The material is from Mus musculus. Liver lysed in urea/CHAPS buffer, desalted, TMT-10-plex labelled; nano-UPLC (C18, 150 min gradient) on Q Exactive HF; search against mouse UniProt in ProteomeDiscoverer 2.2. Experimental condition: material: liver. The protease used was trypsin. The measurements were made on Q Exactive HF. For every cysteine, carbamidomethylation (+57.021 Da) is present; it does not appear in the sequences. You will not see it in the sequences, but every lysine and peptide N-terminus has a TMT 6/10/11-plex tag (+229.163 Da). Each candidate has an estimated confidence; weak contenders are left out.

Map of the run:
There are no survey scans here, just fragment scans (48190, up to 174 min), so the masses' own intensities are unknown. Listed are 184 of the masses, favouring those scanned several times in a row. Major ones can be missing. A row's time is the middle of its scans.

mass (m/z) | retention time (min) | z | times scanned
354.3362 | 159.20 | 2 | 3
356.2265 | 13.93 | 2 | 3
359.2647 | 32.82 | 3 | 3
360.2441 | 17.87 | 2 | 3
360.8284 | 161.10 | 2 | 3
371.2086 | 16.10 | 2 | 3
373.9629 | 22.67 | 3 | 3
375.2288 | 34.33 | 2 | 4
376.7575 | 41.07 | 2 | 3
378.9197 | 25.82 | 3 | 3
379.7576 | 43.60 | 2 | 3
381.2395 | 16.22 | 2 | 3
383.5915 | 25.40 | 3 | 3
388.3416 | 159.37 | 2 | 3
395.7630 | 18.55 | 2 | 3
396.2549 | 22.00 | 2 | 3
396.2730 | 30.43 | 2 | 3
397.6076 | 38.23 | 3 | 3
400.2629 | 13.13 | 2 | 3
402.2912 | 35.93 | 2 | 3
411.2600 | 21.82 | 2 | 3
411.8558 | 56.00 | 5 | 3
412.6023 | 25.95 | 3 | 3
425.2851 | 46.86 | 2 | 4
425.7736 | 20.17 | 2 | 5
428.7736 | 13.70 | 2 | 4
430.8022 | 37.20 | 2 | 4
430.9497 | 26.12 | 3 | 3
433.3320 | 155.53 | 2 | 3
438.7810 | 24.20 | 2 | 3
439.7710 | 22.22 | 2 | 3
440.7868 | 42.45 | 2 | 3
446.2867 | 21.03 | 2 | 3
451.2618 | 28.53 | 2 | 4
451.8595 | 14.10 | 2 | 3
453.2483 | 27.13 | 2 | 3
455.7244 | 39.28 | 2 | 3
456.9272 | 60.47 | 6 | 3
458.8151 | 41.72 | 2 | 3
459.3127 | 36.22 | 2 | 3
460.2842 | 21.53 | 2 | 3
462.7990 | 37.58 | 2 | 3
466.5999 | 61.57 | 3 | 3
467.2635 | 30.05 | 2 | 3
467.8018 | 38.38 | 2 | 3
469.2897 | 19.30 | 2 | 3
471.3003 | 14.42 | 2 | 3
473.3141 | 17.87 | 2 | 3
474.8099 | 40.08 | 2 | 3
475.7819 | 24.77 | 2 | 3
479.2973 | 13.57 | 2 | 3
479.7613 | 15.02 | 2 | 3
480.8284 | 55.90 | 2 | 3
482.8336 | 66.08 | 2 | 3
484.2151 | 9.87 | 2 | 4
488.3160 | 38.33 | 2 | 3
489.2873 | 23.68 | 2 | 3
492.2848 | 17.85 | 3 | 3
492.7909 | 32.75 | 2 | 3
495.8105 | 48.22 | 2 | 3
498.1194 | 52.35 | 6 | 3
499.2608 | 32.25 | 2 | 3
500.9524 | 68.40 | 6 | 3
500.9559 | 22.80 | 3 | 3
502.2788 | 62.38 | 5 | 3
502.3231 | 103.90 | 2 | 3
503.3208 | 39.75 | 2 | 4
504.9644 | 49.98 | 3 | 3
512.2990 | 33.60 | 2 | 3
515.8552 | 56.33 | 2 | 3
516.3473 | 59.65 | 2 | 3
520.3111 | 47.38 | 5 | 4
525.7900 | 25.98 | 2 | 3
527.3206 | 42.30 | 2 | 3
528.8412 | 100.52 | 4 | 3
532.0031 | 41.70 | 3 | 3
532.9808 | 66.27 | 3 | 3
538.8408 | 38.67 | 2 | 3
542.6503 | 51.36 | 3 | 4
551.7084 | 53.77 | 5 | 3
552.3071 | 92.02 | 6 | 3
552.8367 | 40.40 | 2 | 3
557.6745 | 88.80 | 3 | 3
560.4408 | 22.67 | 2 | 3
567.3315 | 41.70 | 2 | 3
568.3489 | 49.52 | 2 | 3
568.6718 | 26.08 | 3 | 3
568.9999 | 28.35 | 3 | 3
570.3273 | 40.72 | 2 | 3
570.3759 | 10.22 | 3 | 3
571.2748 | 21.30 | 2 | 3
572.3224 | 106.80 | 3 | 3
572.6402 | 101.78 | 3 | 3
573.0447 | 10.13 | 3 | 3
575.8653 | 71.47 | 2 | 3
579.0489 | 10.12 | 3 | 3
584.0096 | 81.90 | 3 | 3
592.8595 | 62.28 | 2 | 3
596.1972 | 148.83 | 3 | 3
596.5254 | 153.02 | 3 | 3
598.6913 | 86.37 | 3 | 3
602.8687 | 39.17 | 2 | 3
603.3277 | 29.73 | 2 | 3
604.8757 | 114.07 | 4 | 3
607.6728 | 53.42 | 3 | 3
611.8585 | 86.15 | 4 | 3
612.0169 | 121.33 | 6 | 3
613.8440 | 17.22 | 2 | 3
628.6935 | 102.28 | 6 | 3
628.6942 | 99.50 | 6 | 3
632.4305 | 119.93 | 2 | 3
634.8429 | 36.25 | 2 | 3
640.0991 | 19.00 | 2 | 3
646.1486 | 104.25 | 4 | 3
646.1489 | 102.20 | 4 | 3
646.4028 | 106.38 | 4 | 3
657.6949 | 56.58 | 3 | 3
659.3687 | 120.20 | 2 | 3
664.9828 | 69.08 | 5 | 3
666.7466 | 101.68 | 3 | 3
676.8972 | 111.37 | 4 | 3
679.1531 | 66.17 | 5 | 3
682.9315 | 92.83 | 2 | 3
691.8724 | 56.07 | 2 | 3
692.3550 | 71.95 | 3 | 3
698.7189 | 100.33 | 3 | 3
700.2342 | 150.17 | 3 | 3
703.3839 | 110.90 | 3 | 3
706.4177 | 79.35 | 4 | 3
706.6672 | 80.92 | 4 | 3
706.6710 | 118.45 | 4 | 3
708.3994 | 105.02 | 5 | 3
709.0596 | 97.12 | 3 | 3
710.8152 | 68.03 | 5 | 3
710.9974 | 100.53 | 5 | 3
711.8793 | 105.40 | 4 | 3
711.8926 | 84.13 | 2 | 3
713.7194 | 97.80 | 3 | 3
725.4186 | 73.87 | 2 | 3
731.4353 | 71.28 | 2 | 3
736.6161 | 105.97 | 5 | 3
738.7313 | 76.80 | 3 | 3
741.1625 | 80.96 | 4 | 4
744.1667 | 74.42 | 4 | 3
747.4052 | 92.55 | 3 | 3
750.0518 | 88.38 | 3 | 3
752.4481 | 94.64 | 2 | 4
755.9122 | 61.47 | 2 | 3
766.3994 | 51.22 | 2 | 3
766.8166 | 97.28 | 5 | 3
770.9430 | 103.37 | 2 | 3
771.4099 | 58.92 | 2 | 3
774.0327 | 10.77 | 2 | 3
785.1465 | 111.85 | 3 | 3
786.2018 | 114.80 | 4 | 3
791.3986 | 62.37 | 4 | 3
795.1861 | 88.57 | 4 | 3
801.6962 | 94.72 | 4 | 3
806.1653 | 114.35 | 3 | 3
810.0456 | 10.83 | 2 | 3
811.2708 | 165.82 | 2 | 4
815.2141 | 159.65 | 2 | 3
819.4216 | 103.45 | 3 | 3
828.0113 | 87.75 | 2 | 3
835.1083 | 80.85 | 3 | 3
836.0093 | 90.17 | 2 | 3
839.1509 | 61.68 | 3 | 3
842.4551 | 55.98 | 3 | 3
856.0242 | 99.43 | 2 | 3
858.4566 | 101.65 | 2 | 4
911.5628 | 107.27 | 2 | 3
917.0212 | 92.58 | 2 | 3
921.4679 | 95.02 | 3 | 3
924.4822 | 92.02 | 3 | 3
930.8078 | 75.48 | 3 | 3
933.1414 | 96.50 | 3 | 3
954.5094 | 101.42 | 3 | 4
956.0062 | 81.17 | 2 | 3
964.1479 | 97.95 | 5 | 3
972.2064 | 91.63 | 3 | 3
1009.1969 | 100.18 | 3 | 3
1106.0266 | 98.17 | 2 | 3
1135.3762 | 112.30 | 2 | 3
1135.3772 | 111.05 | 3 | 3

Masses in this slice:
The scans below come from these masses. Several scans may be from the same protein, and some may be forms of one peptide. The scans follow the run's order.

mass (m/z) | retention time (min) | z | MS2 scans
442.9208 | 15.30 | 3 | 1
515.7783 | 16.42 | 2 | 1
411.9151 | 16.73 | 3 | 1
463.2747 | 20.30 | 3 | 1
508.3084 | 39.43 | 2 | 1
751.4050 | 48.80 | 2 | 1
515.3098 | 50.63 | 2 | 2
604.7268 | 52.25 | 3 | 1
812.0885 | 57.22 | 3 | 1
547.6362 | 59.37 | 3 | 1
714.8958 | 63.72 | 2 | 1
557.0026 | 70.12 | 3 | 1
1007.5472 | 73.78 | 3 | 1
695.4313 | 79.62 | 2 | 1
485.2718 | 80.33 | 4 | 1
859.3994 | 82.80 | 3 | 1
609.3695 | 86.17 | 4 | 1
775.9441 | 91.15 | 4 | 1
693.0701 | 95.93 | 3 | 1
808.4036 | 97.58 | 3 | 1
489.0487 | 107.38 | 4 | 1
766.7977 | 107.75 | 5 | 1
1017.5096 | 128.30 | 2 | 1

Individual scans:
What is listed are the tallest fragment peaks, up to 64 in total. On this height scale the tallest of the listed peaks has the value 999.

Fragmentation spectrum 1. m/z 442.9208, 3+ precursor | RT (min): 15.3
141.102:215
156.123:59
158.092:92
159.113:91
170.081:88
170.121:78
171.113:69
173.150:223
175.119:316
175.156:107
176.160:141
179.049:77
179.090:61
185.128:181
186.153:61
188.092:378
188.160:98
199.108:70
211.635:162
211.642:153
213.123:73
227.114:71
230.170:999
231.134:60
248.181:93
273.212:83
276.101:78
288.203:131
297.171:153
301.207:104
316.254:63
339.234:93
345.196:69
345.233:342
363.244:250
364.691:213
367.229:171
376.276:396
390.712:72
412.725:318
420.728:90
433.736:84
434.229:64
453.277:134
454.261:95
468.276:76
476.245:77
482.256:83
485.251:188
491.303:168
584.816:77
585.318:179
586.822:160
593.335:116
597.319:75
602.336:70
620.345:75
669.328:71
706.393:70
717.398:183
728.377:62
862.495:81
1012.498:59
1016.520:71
Potential peptides: {"HSRPEDK": "very high"}
Peak assignments: 230.17 [cleaved tag], 376.28 [y1+], 717.40 [y4+], 367.23 [b1+], 491.30 [y2+], 297.17 [b3-NH3++], 593.34 [b3-NH3+], 454.26 [b2+], 339.23 [a1+], 476.25 [b6++], 620.35 [y3+], 602.34 [y3-H2O+]

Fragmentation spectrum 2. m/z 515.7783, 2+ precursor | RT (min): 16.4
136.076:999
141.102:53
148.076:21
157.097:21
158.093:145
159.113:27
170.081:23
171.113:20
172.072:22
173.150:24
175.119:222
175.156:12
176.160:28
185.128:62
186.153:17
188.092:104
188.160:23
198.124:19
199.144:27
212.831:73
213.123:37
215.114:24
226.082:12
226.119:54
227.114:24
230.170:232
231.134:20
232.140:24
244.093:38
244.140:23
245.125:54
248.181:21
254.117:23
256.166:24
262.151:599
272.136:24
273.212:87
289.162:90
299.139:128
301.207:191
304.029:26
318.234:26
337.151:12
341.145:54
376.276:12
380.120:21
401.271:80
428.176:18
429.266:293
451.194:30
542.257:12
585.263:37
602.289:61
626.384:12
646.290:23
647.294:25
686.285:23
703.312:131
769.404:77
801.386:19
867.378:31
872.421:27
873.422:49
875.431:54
Potential peptides: {"AQPQDSR": "very high"}
Peak assignments: 262.15 [y2+], 429.27 [b2+], 230.17 [cleaved tag], 175.12 [y1+], 301.21 [b1+], 158.09 [y1-NH3+], 273.21 [a1+], 401.27 [a2+], 769.40 [b5+], 602.29 [y5+], 245.13 [y2-NH3+], 341.15 [int(PQD)], 585.26 [y5-NH3+], 244.14 [y2-H2O+], 428.18 [int(PQDS)]

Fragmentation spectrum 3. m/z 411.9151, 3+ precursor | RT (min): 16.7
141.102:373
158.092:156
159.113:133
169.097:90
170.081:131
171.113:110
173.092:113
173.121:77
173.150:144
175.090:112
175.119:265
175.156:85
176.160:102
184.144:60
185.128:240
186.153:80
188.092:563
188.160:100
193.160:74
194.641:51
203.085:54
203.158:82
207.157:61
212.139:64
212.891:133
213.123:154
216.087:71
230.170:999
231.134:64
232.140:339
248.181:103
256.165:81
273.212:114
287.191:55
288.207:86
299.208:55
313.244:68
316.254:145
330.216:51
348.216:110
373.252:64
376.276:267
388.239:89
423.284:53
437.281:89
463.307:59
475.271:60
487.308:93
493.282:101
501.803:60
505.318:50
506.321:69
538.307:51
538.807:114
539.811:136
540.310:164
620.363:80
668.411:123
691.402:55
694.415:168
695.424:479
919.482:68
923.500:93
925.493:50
Potential peptides: {"GKTQEGR": "high"}
Peak assignments: 230.17 [cleaved tag], 232.14 [y2+], 175.12 [y1+], 158.09 [y1-NH3+], 437.28 [b4++], 373.25 [b3++], 501.80 [b5++], 287.19 [b1+]

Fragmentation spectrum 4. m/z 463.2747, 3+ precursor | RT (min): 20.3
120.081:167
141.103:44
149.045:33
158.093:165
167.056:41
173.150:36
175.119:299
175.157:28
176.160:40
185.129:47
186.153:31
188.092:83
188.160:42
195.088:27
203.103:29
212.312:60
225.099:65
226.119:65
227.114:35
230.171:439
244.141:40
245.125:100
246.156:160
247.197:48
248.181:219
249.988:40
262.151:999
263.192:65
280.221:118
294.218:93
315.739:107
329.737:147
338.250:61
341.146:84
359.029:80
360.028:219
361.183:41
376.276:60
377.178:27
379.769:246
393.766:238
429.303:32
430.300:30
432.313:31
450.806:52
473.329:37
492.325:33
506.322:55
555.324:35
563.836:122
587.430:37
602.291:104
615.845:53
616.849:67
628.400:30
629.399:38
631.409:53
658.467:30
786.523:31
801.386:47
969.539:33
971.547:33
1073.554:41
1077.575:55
Against scan 2, the neutral mass is about 357.26 Da heavier. Recurring here: scan 2's y1+, y2+ and y5+. Shifted by that mass: that scan's b1+ to 658.47 (b2+ here), b2+ to 786.52 (b3+ here).
Potential peptides: {"KAQPQDSR": "very high"}
Peak assignments: 262.15 [y2+], 230.17 [cleaved tag], 175.12 [y1+], 393.77 [b3++], 158.09 [y1-NH3+], 329.74 [b2++], 563.84 [b6++], 602.29 [y5+], 245.13 [y2-NH3+], 294.22 [b1++], 341.15 [int(PQD)], 226.12 [int(QP)], 506.32 [b5++], 801.39 [y7+], 244.14 [y2-H2O+], 587.43 [b1+], 555.32 [b6-NH3++], 786.52 [b3+], 658.47 [b2+], 377.18 [y3+]

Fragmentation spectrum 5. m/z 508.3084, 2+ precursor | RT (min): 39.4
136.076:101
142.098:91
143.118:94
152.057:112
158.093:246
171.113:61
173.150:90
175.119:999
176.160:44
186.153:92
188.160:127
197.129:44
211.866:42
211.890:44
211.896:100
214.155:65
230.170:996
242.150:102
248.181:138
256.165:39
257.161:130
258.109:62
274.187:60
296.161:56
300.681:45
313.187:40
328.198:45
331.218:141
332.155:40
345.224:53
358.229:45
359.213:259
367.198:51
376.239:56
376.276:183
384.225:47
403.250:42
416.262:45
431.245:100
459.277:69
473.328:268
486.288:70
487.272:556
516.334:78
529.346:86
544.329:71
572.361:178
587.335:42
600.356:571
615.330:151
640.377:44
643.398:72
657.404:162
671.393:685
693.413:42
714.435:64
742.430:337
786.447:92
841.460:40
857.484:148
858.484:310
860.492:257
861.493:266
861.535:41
Potential peptides: {"EQLAAVR": "very high"}
Peak assignments: 175.12 [y1+], 230.17 [cleaved tag], 671.39 [b4+], 600.36 [b3+], 487.27 [b2+], 742.43 [b5+], 359.21 [b1+], 158.09 [y1-NH3+], 572.36 [a3+], 657.40 [y6+], 331.22 [a1+], 257.16 [y2-NH3+], 242.15 [int(QL)], 143.12 [int(AV-CO)], 529.35 [y5+], 643.40 [a4+], 459.28 [a2+], 214.16 [int(QL-CO)], 714.44 [a5+], 171.11 [int(AV)], 274.19 [y2+], 345.22 [y3+], 384.23 [int(QLAA)], 416.26 [y4+], 328.20 [y3-NH3+], 640.38 [y6-NH3+], 313.19 [int(QLA)], 256.17 [int(LAA)]

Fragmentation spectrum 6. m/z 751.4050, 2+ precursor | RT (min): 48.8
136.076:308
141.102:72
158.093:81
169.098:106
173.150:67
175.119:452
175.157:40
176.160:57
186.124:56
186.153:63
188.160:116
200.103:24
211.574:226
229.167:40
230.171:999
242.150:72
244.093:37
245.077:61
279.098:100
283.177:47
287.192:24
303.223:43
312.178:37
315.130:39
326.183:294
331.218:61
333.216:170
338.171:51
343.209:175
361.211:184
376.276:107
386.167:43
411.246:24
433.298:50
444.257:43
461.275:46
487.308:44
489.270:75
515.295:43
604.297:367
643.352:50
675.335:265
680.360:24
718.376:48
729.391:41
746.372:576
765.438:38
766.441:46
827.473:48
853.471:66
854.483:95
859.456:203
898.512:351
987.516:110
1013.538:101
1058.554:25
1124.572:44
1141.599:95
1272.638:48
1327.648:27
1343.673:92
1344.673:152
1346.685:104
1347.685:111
Potential peptides: {"MQDAAIQATPAR": "very high"}
Peak assignments: 230.17 [cleaved tag], 746.37 [b5+], 175.12 [y1+], 604.30 [b3+], 898.51 [y9+], 326.18 [y3-NH3+], 675.34 [b4+], 859.46 [b6+], 361.21 [b1+], 343.21 [y3+], 333.22 [a1+], 987.52 [b7+], 169.10 [int(PA)], 1013.54 [y10+], 1141.60 [y11+], 158.09 [y1-NH3+], 489.27 [b2+], 242.15 [int(IQ)], 141.10 [int(PA-CO)], 643.35 [y6+], 718.38 [a5+], 827.47 [y8+], 461.28 [a2+], 1124.57 [y11-NH3+], 515.30 [y5+], 386.17 [int(QDAA)], 444.26 [y4+], 315.13 [int(QDA)], 244.09 [int(QD)], 1058.55 [b8+], 200.10 [int(QA)]

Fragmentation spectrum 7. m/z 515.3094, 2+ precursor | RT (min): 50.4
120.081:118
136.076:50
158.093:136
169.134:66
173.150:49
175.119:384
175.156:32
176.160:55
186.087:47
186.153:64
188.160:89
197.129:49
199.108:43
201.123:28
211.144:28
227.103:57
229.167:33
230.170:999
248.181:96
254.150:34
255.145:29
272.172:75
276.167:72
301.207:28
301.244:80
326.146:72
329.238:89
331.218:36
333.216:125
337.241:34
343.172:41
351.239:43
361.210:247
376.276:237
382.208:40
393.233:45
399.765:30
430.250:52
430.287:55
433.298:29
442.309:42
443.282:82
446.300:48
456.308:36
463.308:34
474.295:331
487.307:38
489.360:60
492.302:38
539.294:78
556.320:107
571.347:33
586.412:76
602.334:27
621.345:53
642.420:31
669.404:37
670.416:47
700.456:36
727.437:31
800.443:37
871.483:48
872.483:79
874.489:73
Potential peptides: {"MLPVGQR": "very high"}
Peak assignments: 230.17 [cleaved tag], 175.12 [y1+], 474.30 [b2+], 361.21 [b1+], 158.09 [y1-NH3+], 333.22 [a1+], 556.32 [y5+], 539.29 [y5-NH3+], 446.30 [a2+], 670.42 [b4+], 343.17 [y3-NH3+], 382.21 [int(PVGQ)], 669.40 [y6+], 254.15 [int(PVG)], 571.35 [b3+], 642.42 [a4+], 727.44 [b5+]

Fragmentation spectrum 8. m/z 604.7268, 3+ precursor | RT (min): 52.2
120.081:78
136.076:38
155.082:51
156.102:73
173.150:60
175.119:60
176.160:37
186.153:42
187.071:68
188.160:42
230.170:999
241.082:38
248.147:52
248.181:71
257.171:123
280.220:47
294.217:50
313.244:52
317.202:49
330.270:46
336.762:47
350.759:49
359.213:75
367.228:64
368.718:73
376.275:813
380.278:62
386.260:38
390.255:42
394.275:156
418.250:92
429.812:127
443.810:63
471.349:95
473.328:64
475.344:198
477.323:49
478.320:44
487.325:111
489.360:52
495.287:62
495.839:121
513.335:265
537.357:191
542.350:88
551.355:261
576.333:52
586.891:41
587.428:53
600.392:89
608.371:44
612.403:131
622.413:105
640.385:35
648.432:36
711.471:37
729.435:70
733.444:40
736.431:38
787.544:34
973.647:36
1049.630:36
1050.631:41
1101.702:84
Potential peptides: {"KLSVSQVVHK": "very high"}
Peak assignments: 230.17 [cleaved tag], 376.28 [y1+], 513.34 [y2+], 551.36 [b6++], 394.28 [b3++], 612.40 [y3+], 257.17 [y2++], 487.33 [b5++], 542.35 [b6-H2O++], 1101.70 [b6+], 443.81 [b4++], 587.43 [b1+], 294.22 [b1++], 350.76 [b2++], 478.32 [b5-H2O++], 711.47 [y4+], 973.65 [b5+], 787.54 [b3+]

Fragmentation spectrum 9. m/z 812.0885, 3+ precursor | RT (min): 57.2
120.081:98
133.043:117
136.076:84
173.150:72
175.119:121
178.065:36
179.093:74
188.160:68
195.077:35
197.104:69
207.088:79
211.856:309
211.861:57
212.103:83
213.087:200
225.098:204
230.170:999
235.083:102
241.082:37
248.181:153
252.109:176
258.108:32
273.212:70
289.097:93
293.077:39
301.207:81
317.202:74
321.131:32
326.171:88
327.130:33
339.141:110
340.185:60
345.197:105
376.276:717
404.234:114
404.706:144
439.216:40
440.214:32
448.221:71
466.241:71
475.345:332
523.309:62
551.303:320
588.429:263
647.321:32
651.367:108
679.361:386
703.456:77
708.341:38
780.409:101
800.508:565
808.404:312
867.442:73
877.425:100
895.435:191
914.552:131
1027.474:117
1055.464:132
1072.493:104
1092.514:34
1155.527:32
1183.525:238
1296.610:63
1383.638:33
Potential peptides: {"SSFQESCQISHNPDIVK": "very high"}
Peak assignments: 230.17 [cleaved tag], 376.28 [y1+], 800.51 [y5+], 679.36 [b4+], 475.35 [y2+], 551.30 [b3+], 808.40 [b5+], 588.43 [y3+], 1183.53 [b8+], 225.10 [int(SH)], 213.09 [int(PD)], 895.44 [b6+], 252.11 [int(HN)], 1055.46 [b7+], 914.55 [y6+], 133.04 [imm(C(cam))], 1027.47 [a7+], 404.23 [b2+], 339.14 [int(SHN)], 651.37 [a4+], 780.41 [a5+], 877.43 [b6-H2O+], 120.08 [imm(F)], 289.10 [int(CQ)], 326.17 [int(PDI)], 212.10 [int(NP)], 207.09 [int(SH-H2O)], 703.46 [y4+], 317.20 [b1+], 867.44 [a6+], 466.24 [int(QISH)], 197.10 [int(SH-CO)], 1296.61 [b9+], 523.31 [a3+], 1383.64 [b10+], 327.13 [int(NPD)], 321.13 [int(SHN-H2O)], 1155.53 [a8+], 440.21 [int(NPDI)], 258.11 [int(QE)]

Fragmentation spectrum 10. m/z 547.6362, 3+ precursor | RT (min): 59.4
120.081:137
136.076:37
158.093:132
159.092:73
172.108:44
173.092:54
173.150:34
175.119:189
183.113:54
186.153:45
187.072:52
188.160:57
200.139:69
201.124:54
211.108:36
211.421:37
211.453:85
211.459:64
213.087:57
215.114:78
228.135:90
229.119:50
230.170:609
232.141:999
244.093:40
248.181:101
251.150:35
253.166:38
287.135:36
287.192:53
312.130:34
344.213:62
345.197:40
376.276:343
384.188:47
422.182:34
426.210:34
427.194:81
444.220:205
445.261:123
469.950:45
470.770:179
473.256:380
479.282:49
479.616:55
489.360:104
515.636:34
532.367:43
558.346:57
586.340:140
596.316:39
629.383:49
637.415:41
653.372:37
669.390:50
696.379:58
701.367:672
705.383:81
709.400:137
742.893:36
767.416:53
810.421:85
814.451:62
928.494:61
Potential peptides: {"GGELDINLRPDGR": "very high"}
Peak assignments: 232.14 [y2+], 701.37 [b5+], 230.17 [cleaved tag], 473.26 [b3+], 444.22 [y4+], 175.12 [y1+], 470.77 [y8++], 586.34 [b4+], 158.09 [y1-NH3+], 445.26 [a3+], 228.14 [int(IN)], 810.42 [y7-NH3+], 705.38 [b11++], 427.19 [y4-NH3+], 215.11 [y2-NH3+], 200.14 [int(IN-CO)], 344.21 [b2+], 814.45 [b6+], 928.49 [b7+], 696.38 [y6-NH3+], 213.09 [int(PD)], 558.35 [a4+], 201.12 [int(LD-CO)], 287.19 [b1+], 187.07 [int(GE)], 229.12 [int(LD)], 426.21 [y4-H2O+]

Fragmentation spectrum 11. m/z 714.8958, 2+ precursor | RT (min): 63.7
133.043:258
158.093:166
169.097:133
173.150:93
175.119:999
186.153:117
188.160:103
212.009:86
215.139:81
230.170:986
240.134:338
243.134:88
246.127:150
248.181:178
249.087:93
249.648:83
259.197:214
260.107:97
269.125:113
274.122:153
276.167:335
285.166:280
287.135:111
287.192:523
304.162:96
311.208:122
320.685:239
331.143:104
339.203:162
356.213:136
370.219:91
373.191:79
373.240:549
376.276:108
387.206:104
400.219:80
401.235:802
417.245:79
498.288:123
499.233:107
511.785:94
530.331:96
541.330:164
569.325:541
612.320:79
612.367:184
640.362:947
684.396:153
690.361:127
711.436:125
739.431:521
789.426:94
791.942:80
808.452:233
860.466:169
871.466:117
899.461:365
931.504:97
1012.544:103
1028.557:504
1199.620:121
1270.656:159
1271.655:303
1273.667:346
Potential peptides: {"GNPAAVCLLER": "very high"}
Peak assignments: 175.12 [y1+], 230.17 [cleaved tag], 640.36 [b5+], 401.24 [b2+], 373.24 [a2+], 569.33 [b4+], 287.19 [b1+], 739.43 [b6+], 1028.56 [y9+], 899.46 [b7+], 240.13 [int(PAA)], 133.04 [imm(C(cam))], 259.20 [a1+], 612.37 [a5+], 860.47 [y7+], 158.09 [y1-NH3+], 541.33 [a4+], 339.20 [int(PAAV)], 274.12 [int(CL)], 246.13 [int(CL-CO)], 169.10 [int(PA)], 690.36 [y5+], 711.44 [a6+], 498.29 [b3+], 871.47 [a7+], 287.14 [y2-NH3+], 499.23 [int(PAAVC)], 387.21 [int(CLL)], 331.14 [int(AVC)], 1012.54 [b8+], 931.50 [y8+], 260.11 [int(VC)], 530.33 [y4+], 304.16 [y2+], 789.43 [y6+], 243.13 [int(LE)], 215.14 [int(LE-CO)], 400.22 [y3-NH3+], 417.25 [y3+], 373.19 [int(VCL)], 612.32 [int(PAAVCL)]

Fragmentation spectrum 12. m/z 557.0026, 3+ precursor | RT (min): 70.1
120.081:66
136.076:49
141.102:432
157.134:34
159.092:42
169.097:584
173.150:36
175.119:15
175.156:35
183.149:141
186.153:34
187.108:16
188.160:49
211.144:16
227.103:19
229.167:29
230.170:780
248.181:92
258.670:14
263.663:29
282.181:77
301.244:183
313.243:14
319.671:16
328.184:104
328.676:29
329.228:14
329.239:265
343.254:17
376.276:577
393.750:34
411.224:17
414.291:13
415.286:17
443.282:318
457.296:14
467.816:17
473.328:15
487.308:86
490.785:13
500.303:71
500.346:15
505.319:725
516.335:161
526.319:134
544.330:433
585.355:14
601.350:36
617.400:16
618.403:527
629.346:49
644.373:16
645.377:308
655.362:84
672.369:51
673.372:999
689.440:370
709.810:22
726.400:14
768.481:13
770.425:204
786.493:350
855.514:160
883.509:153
Potential peptides: {"VNTEPLPAIEK": "very high"}
Peak assignments: 673.37 [b4+], 230.17 [cleaved tag], 505.32 [y2+], 169.10 [int(PA)], 376.28 [y1+], 618.40 [y3+], 544.33 [b3+], 141.10 [int(PA-CO)], 689.44 [y4+], 786.49 [y5+], 443.28 [b2+], 645.38 [a4+], 329.24 [b1+], 770.43 [b5+], 301.24 [a1+], 516.34 [a3+], 855.51 [a6+], 883.51 [b6+], 183.15 [int(PL-CO)], 526.32 [b3-H2O+], 487.31 [y2-H2O+], 655.36 [b4-H2O+], 282.18 [int(LPA)], 393.75 [y5++], 227.10 [int(EP)], 411.22 [int(PAIE)], 415.29 [a2+], 211.14 [int(PL)], 768.48 [y5-H2O+]

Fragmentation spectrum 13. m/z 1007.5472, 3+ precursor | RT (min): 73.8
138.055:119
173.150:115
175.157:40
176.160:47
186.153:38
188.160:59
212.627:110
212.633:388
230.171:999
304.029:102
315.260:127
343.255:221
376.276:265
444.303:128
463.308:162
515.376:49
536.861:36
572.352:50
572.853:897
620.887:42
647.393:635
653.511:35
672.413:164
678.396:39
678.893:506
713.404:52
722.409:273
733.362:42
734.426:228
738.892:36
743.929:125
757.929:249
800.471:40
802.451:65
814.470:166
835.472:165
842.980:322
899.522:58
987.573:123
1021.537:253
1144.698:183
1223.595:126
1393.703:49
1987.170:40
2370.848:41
Potential peptides: {"ITVEKDPDSALGISDGETSPSSK": "very high"}
Peak assignments: 230.17 [cleaved tag], 572.85 [b6++], 647.39 [y4+], 678.89 [b8++], 842.98 [b12++], 722.41 [b9++], 376.28 [y1+], 1021.54 [y8+], 757.93 [b10++], 734.43 [y5+], 343.26 [b1+], 1144.70 [b6+], 814.47 [b11++], 835.47 [y6+], 672.41 [b4+], 463.31 [y2+], 444.30 [b2+], 315.26 [a1+], 1223.60 [y10+], 899.52 [b13++], 713.40 [b9-H2O++], 515.38 [a3+], 1393.70 [y12+]

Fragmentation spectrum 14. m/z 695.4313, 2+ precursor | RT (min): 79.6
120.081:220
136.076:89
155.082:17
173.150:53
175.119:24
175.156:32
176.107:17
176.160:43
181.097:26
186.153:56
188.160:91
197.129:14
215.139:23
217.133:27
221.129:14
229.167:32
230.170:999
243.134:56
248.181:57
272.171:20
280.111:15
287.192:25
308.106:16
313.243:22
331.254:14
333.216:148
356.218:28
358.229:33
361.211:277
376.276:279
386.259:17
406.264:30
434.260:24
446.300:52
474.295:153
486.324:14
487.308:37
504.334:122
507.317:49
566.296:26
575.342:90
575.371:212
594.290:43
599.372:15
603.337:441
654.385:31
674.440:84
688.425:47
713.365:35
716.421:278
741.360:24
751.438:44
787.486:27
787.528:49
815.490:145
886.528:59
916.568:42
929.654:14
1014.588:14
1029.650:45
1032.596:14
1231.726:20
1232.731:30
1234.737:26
Potential peptides: {"MLELVAQK": "very high"}
Peak assignments: 230.17 [cleaved tag], 603.34 [b3+], 376.28 [y1+], 716.42 [b4+], 361.21 [b1+], 575.37 [y3+], 474.30 [b2+], 333.22 [a1+], 815.49 [b5+], 504.33 [y2+], 575.34 [a3+], 674.44 [y4+], 886.53 [b6+], 243.13 [int(LE)], 446.30 [a2+], 787.53 [y5+], 688.43 [a4+], 1029.65 [y7+], 916.57 [y6+], 487.31 [y2-NH3+], 356.22 [int(LEL)], 215.14 [int(LE-CO)], 486.32 [y2-H2O+], 1014.59 [b7+]

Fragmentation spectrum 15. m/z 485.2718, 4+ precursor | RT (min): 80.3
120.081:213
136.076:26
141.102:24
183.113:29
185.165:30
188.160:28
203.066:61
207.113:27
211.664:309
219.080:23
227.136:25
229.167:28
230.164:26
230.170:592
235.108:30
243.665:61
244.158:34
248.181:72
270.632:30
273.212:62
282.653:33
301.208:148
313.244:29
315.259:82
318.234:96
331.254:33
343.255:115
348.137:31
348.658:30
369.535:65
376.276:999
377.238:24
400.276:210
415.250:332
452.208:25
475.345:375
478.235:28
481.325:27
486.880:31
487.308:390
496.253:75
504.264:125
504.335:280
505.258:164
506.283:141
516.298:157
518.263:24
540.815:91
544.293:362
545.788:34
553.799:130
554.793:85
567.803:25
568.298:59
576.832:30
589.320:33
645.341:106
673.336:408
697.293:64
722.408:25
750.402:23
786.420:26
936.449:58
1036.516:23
Potential peptides: {"AVSASALRFCDPGK via the M+1 peak": "very low"}
Peak assignments: 376.28 [y1+], 230.17 [cleaved tag], 487.31 [b3+], 120.08 [imm(F)], 400.28 [b2+], 301.21 [b1+], 554.79 [y7++], 273.21 [a1+], 545.79 [y7-H2O++]

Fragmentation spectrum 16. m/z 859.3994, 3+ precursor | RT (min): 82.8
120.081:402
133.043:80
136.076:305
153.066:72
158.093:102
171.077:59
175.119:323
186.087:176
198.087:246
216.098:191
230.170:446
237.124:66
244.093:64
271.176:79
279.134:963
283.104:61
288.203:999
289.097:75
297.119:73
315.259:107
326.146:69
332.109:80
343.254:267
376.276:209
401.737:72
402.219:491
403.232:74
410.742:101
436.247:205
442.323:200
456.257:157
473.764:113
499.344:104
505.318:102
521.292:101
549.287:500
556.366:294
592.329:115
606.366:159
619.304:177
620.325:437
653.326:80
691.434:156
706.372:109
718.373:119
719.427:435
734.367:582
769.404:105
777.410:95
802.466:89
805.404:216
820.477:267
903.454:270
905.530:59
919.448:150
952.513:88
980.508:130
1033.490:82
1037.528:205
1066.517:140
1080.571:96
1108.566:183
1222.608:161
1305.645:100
Potential peptides: {"GDFANANNFDNTYGQVSEDLR": "very high"}
Peak assignments: 288.20 [y2+], 734.37 [b5+], 549.29 [b3+], 402.22 [b2+], 230.17 [cleaved tag], 620.33 [b4+], 120.08 [imm(F)], 175.12 [y1+], 136.08 [imm(Y)], 903.45 [y8+], 198.09 [int(NT-H2O)], 805.40 [b6+], 216.10 [int(NT)], 619.30 [y5+], 186.09 [int(AN)], 919.45 [b7+], 1066.52 [y9+], 718.37 [y6+], 592.33 [a4+], 706.37 [a5+], 158.09 [y1-NH3+], 521.29 [a3+], 777.41 [a6+], 1033.49 [b8+], 332.11 [int(SED)], 271.18 [y2-NH3+], 403.23 [y3+]

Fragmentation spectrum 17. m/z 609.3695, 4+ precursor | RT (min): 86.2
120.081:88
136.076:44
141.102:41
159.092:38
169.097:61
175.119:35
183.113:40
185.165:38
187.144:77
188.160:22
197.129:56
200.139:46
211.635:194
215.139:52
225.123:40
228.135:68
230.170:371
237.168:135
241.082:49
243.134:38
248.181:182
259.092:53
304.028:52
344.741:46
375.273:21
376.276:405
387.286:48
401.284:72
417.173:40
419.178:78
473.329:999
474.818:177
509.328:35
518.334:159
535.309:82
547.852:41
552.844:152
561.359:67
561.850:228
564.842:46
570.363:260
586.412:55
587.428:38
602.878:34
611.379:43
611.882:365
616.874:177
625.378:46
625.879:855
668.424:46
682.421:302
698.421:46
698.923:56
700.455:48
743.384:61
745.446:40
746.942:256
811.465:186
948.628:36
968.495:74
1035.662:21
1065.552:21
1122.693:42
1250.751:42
Potential peptides: {"KTLFSSQIEELNLPK": "very high"}
Peak assignments: 473.33 [y2+], 625.88 [b7++], 376.28 [y1+], 230.17 [cleaved tag], 682.42 [b8++], 746.94 [b9++], 561.85 [b6++], 811.47 [b10++], 616.87 [b7-H2O++], 474.82 [b4++], 518.33 [b5++], 552.84 [b6-H2O++], 237.17 [y2++], 120.08 [imm(F)], 187.14 [int(TL-CO)], 401.28 [b3++], 228.14 [int(LN)], 197.13 [int(TL-H2O)], 586.41 [y3+], 259.09 [int(EE)], 215.14 [int(TL)], 241.08 [int(EE-H2O)], 700.46 [y4+], 344.74 [b2++], 200.14 [int(LN-CO)], 1122.69 [b6+], 1250.75 [b7+], 225.12 [int(IE-H2O)], 243.13 [int(IE)], 587.43 [b1+], 948.63 [b4+], 509.33 [b5-H2O++], 1035.66 [b5+]

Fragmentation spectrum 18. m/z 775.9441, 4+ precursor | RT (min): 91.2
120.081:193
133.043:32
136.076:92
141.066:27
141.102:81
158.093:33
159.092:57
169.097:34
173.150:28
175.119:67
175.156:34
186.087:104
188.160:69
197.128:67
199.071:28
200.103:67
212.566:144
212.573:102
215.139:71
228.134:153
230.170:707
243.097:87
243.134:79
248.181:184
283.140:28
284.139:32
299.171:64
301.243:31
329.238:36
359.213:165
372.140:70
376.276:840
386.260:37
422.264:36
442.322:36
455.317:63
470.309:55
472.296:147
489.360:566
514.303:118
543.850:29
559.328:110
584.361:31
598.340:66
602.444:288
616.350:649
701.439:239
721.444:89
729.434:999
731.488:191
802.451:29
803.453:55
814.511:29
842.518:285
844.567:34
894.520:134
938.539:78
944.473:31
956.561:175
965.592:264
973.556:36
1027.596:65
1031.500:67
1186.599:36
Potential peptides: {"EISGIINAQASPKEECALEIIK": "very high"}
Peak assignments: 729.43 [b5+], 376.28 [y1+], 230.17 [cleaved tag], 616.35 [b4+], 489.36 [y2+], 602.44 [y3+], 842.52 [b6+], 701.44 [a5+], 731.49 [y4+], 956.56 [b7+], 359.21 [b1+], 228.13 [int(IN)], 472.30 [b2+], 894.52 [y11++], 559.33 [b3+], 186.09 [int(NA)], 243.13 [int(LE)], 215.14 [int(LE-CO)], 200.10 [int(AQ)], 598.34 [b4-H2O+], 1027.60 [b8+], 299.17 [int(INA)], 455.32 [int(PK)], 973.56 [y13++], 844.57 [y5+], 158.09 [int(NA-CO)], 133.04 [imm(C(cam))], 944.47 [int(PKEECA)], 584.36 [int(PKE)]

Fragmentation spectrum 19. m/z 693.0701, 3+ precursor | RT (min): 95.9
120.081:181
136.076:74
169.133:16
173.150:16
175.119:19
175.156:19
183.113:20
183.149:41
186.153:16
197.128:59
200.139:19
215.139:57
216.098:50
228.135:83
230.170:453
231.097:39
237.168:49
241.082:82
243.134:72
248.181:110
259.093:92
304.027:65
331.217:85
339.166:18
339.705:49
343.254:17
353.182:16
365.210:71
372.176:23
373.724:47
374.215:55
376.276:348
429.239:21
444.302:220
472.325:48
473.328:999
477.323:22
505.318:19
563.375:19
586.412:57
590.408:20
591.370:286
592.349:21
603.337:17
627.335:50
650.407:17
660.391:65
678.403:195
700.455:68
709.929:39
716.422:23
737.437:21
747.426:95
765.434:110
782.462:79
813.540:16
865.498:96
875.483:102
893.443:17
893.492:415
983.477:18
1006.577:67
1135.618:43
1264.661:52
Relative to scan 17, the neutral mass is about 357.26 Da lighter. Shared peaks include scan 17's y1+, y2+, y2++, y3+ and y4+. Shifted by that mass: that scan's b4+ to 591.37 (b3+ here), b5+ to 678.40 (b4+ here), b6+ to 765.43 (b5+ here), b7+ to 893.49 (b6+ here).
Potential peptides: {"TLFSSQIEELNLPK": "very high"}
Peak assignments: 473.33 [y2+], 230.17 [cleaved tag], 893.49 [b6+], 376.28 [y1+], 591.37 [b3+], 444.30 [b2+], 678.40 [b4+], 120.08 [imm(F)], 765.43 [b5+], 875.48 [b6-H2O+], 865.50 [a6+], 747.43 [b5-H2O+], 259.09 [int(EE)], 331.22 [b1+], 228.14 [int(LN)], 241.08 [int(EE-H2O)], 243.13 [int(IE)], 700.46 [y4+], 1006.58 [b7+], 660.39 [b4-H2O+], 215.14 [int(IE-CO)], 586.41 [y3+], 1264.66 [b9+], 216.10 [int(SQ)], 237.17 [y2++], 1135.62 [b8+], 231.10 [int(EE-CO)], 372.18 [int(IEE)], 737.44 [a5+], 563.38 [a3+], 200.14 [int(LN-CO)], 650.41 [a4+], 813.54 [y5+]

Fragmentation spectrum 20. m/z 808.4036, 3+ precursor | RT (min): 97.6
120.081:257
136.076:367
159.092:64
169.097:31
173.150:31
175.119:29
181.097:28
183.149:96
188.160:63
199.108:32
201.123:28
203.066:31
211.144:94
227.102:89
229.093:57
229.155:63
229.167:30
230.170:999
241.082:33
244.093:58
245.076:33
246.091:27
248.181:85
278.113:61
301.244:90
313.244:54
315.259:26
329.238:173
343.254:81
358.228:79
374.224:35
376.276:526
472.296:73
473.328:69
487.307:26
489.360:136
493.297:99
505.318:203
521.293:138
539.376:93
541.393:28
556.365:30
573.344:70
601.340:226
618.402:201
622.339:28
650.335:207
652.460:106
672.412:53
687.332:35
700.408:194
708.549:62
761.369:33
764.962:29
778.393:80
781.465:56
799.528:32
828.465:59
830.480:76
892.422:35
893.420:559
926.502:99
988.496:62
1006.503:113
Potential peptides: {"GSFEQDLYNMNNYLEK": "very high"}
Peak assignments: 230.17 [cleaved tag], 893.42 [b6+], 376.28 [y1+], 136.08 [imm(Y)], 120.08 [imm(F)], 650.34 [b4+], 505.32 [y2+], 618.40 [y3+], 521.29 [b3+], 1006.50 [b7+], 493.30 [a3+], 778.39 [b5+], 988.50 [b7-H2O+], 278.11 [int(YN)], 244.09 [int(QD)], 229.09 [int(NN)], 781.47 [y4+], 374.22 [b2+], 761.37 [b5-NH3+], 622.34 [a4+], 246.09 [int(NM)], 487.31 [y2-H2O+]

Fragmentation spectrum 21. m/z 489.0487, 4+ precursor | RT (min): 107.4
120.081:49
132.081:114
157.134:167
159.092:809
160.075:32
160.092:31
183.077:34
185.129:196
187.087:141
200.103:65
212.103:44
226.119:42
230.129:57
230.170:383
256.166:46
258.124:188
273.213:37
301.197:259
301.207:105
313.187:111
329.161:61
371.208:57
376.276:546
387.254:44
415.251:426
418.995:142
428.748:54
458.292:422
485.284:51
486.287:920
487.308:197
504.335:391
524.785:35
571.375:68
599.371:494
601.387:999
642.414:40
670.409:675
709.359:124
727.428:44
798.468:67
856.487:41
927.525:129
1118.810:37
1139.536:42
Potential peptides: {"ANAIAWALAQIPQK": "very high"}
Peak assignments: 601.39 [y3+], 486.29 [b3+], 159.09 [imm(W)], 670.41 [b5+], 376.28 [y1+], 599.37 [b4+], 415.25 [b2+], 458.29 [a3+], 504.34 [y2+], 230.17 [cleaved tag], 301.20 [y3++], 487.31 [y2-NH3+], 185.13 [int(AI)], 258.12 [int(AW)], 157.13 [int(AI-CO)], 927.53 [b7+], 313.19 [int(LAQ)], 301.21 [b1+], 571.38 [a4+], 200.10 [int(AQ)], 329.16 [int(AWA)], 371.21 [int(IAW)], 230.13 [int(AW-CO)], 256.17 [int(AIA)], 387.25 [a2+], 226.12 [int(PQ)], 856.49 [b6+], 642.41 [a5+], 273.21 [a1+]

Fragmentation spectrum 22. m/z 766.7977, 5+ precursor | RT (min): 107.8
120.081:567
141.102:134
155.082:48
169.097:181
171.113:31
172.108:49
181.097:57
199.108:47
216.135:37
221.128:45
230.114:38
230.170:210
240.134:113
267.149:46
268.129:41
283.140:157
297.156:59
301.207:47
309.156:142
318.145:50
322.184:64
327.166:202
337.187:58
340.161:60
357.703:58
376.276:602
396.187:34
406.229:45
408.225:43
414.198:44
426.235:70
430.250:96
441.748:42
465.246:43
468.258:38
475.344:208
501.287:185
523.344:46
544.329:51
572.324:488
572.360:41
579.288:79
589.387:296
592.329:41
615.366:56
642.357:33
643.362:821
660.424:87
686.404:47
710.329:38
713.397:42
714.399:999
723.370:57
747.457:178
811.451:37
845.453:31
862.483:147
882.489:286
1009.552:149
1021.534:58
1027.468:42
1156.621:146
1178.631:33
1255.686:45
Potential peptides: no confident match

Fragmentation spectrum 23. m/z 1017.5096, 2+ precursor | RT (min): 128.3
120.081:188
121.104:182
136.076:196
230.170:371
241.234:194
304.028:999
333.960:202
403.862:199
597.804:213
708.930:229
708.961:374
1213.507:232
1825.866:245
Potential peptides: no reliable match

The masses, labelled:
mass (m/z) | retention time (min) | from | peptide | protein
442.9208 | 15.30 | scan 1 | HSRPEDK | H2-K1
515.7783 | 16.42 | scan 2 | AQPQDSR | Sf3b2
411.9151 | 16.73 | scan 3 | GKTQEGR | Cobll1
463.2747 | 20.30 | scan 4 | KAQPQDSR | Sf3b2
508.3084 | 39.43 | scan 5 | EQLAAVR | Ubxn1
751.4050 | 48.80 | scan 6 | MQDAAIQATPAR | Cobll1
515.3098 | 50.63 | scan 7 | MLPVGQR | Cobll1
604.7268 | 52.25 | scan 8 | KLSVSQVVHK | Serpina3k
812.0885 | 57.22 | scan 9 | SSFQESCQISHNPDIVK | a variant or close relative of Cobll1
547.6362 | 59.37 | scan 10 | GGELDINLRPDGR | Pbld2
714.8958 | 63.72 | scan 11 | GNPAAVCLLER | Pbld2 (or a close relative)
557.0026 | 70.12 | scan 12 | VNTEPLPAIEK | Pbld2 (or a close relative)
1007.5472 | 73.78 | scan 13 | ITVEKDPDSALGISDGETSPSSK | Cobll1
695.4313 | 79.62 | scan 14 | MLELVAQK | Ubxn1
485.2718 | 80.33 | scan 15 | AVSASALRFCDPGK via the M+1 peak (only a guess) | Sptbn2, if the peptide is right
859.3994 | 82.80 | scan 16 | GDFANANNFDNTYGQVSEDLR | Fga
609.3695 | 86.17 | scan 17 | KTLFSSQIEELNLPK | a variant or close relative of Serpina3k
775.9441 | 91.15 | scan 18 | EISGIINAQASPKEECALEIIK | Hsd11b1
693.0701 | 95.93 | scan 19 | TLFSSQIEELNLPK | a variant or close relative of Serpina3k
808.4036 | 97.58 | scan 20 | GSFEQDLYNMNNYLEK | Apoa5
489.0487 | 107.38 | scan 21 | ANAIAWALAQIPQK | Ugt2b17
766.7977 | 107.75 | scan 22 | not assigned | -
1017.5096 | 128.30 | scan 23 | not assigned | -

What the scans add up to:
- Scans 2 and 4: 2 peptides of Splicing factor 3B subunit 2 (Sf3b2, Q3UJB0). These scans cover residues 860-867 of its 878 residues.
- Scans 3, 6, 7, 9 and 13: 5 peptides of Cordon-bleu protein-like 1 (Cobll1, Q3UMF0) or of its close relatives.
- Scans 5 and 14: 2 peptides of UBX domain-containing protein 1 (Ubxn1, Q922Y1). These scans cover residues 98-105 and 234-240 of its 297 residues.
- Scans 8, 17 and 19: 3 peptides of Serine protease inhibitor A3K (Serpina3k, P07759) or of its close relatives.
- Scans 10, 11 and 12: 3 peptides of Phenazine biosynthesis-like domain-containing protein 2 (Pbld2, Q9CXN7). These scans cover residues 18-28, 179-189 and 259-271 of its 288 residues. 2 of the peptides could also come from a close relative.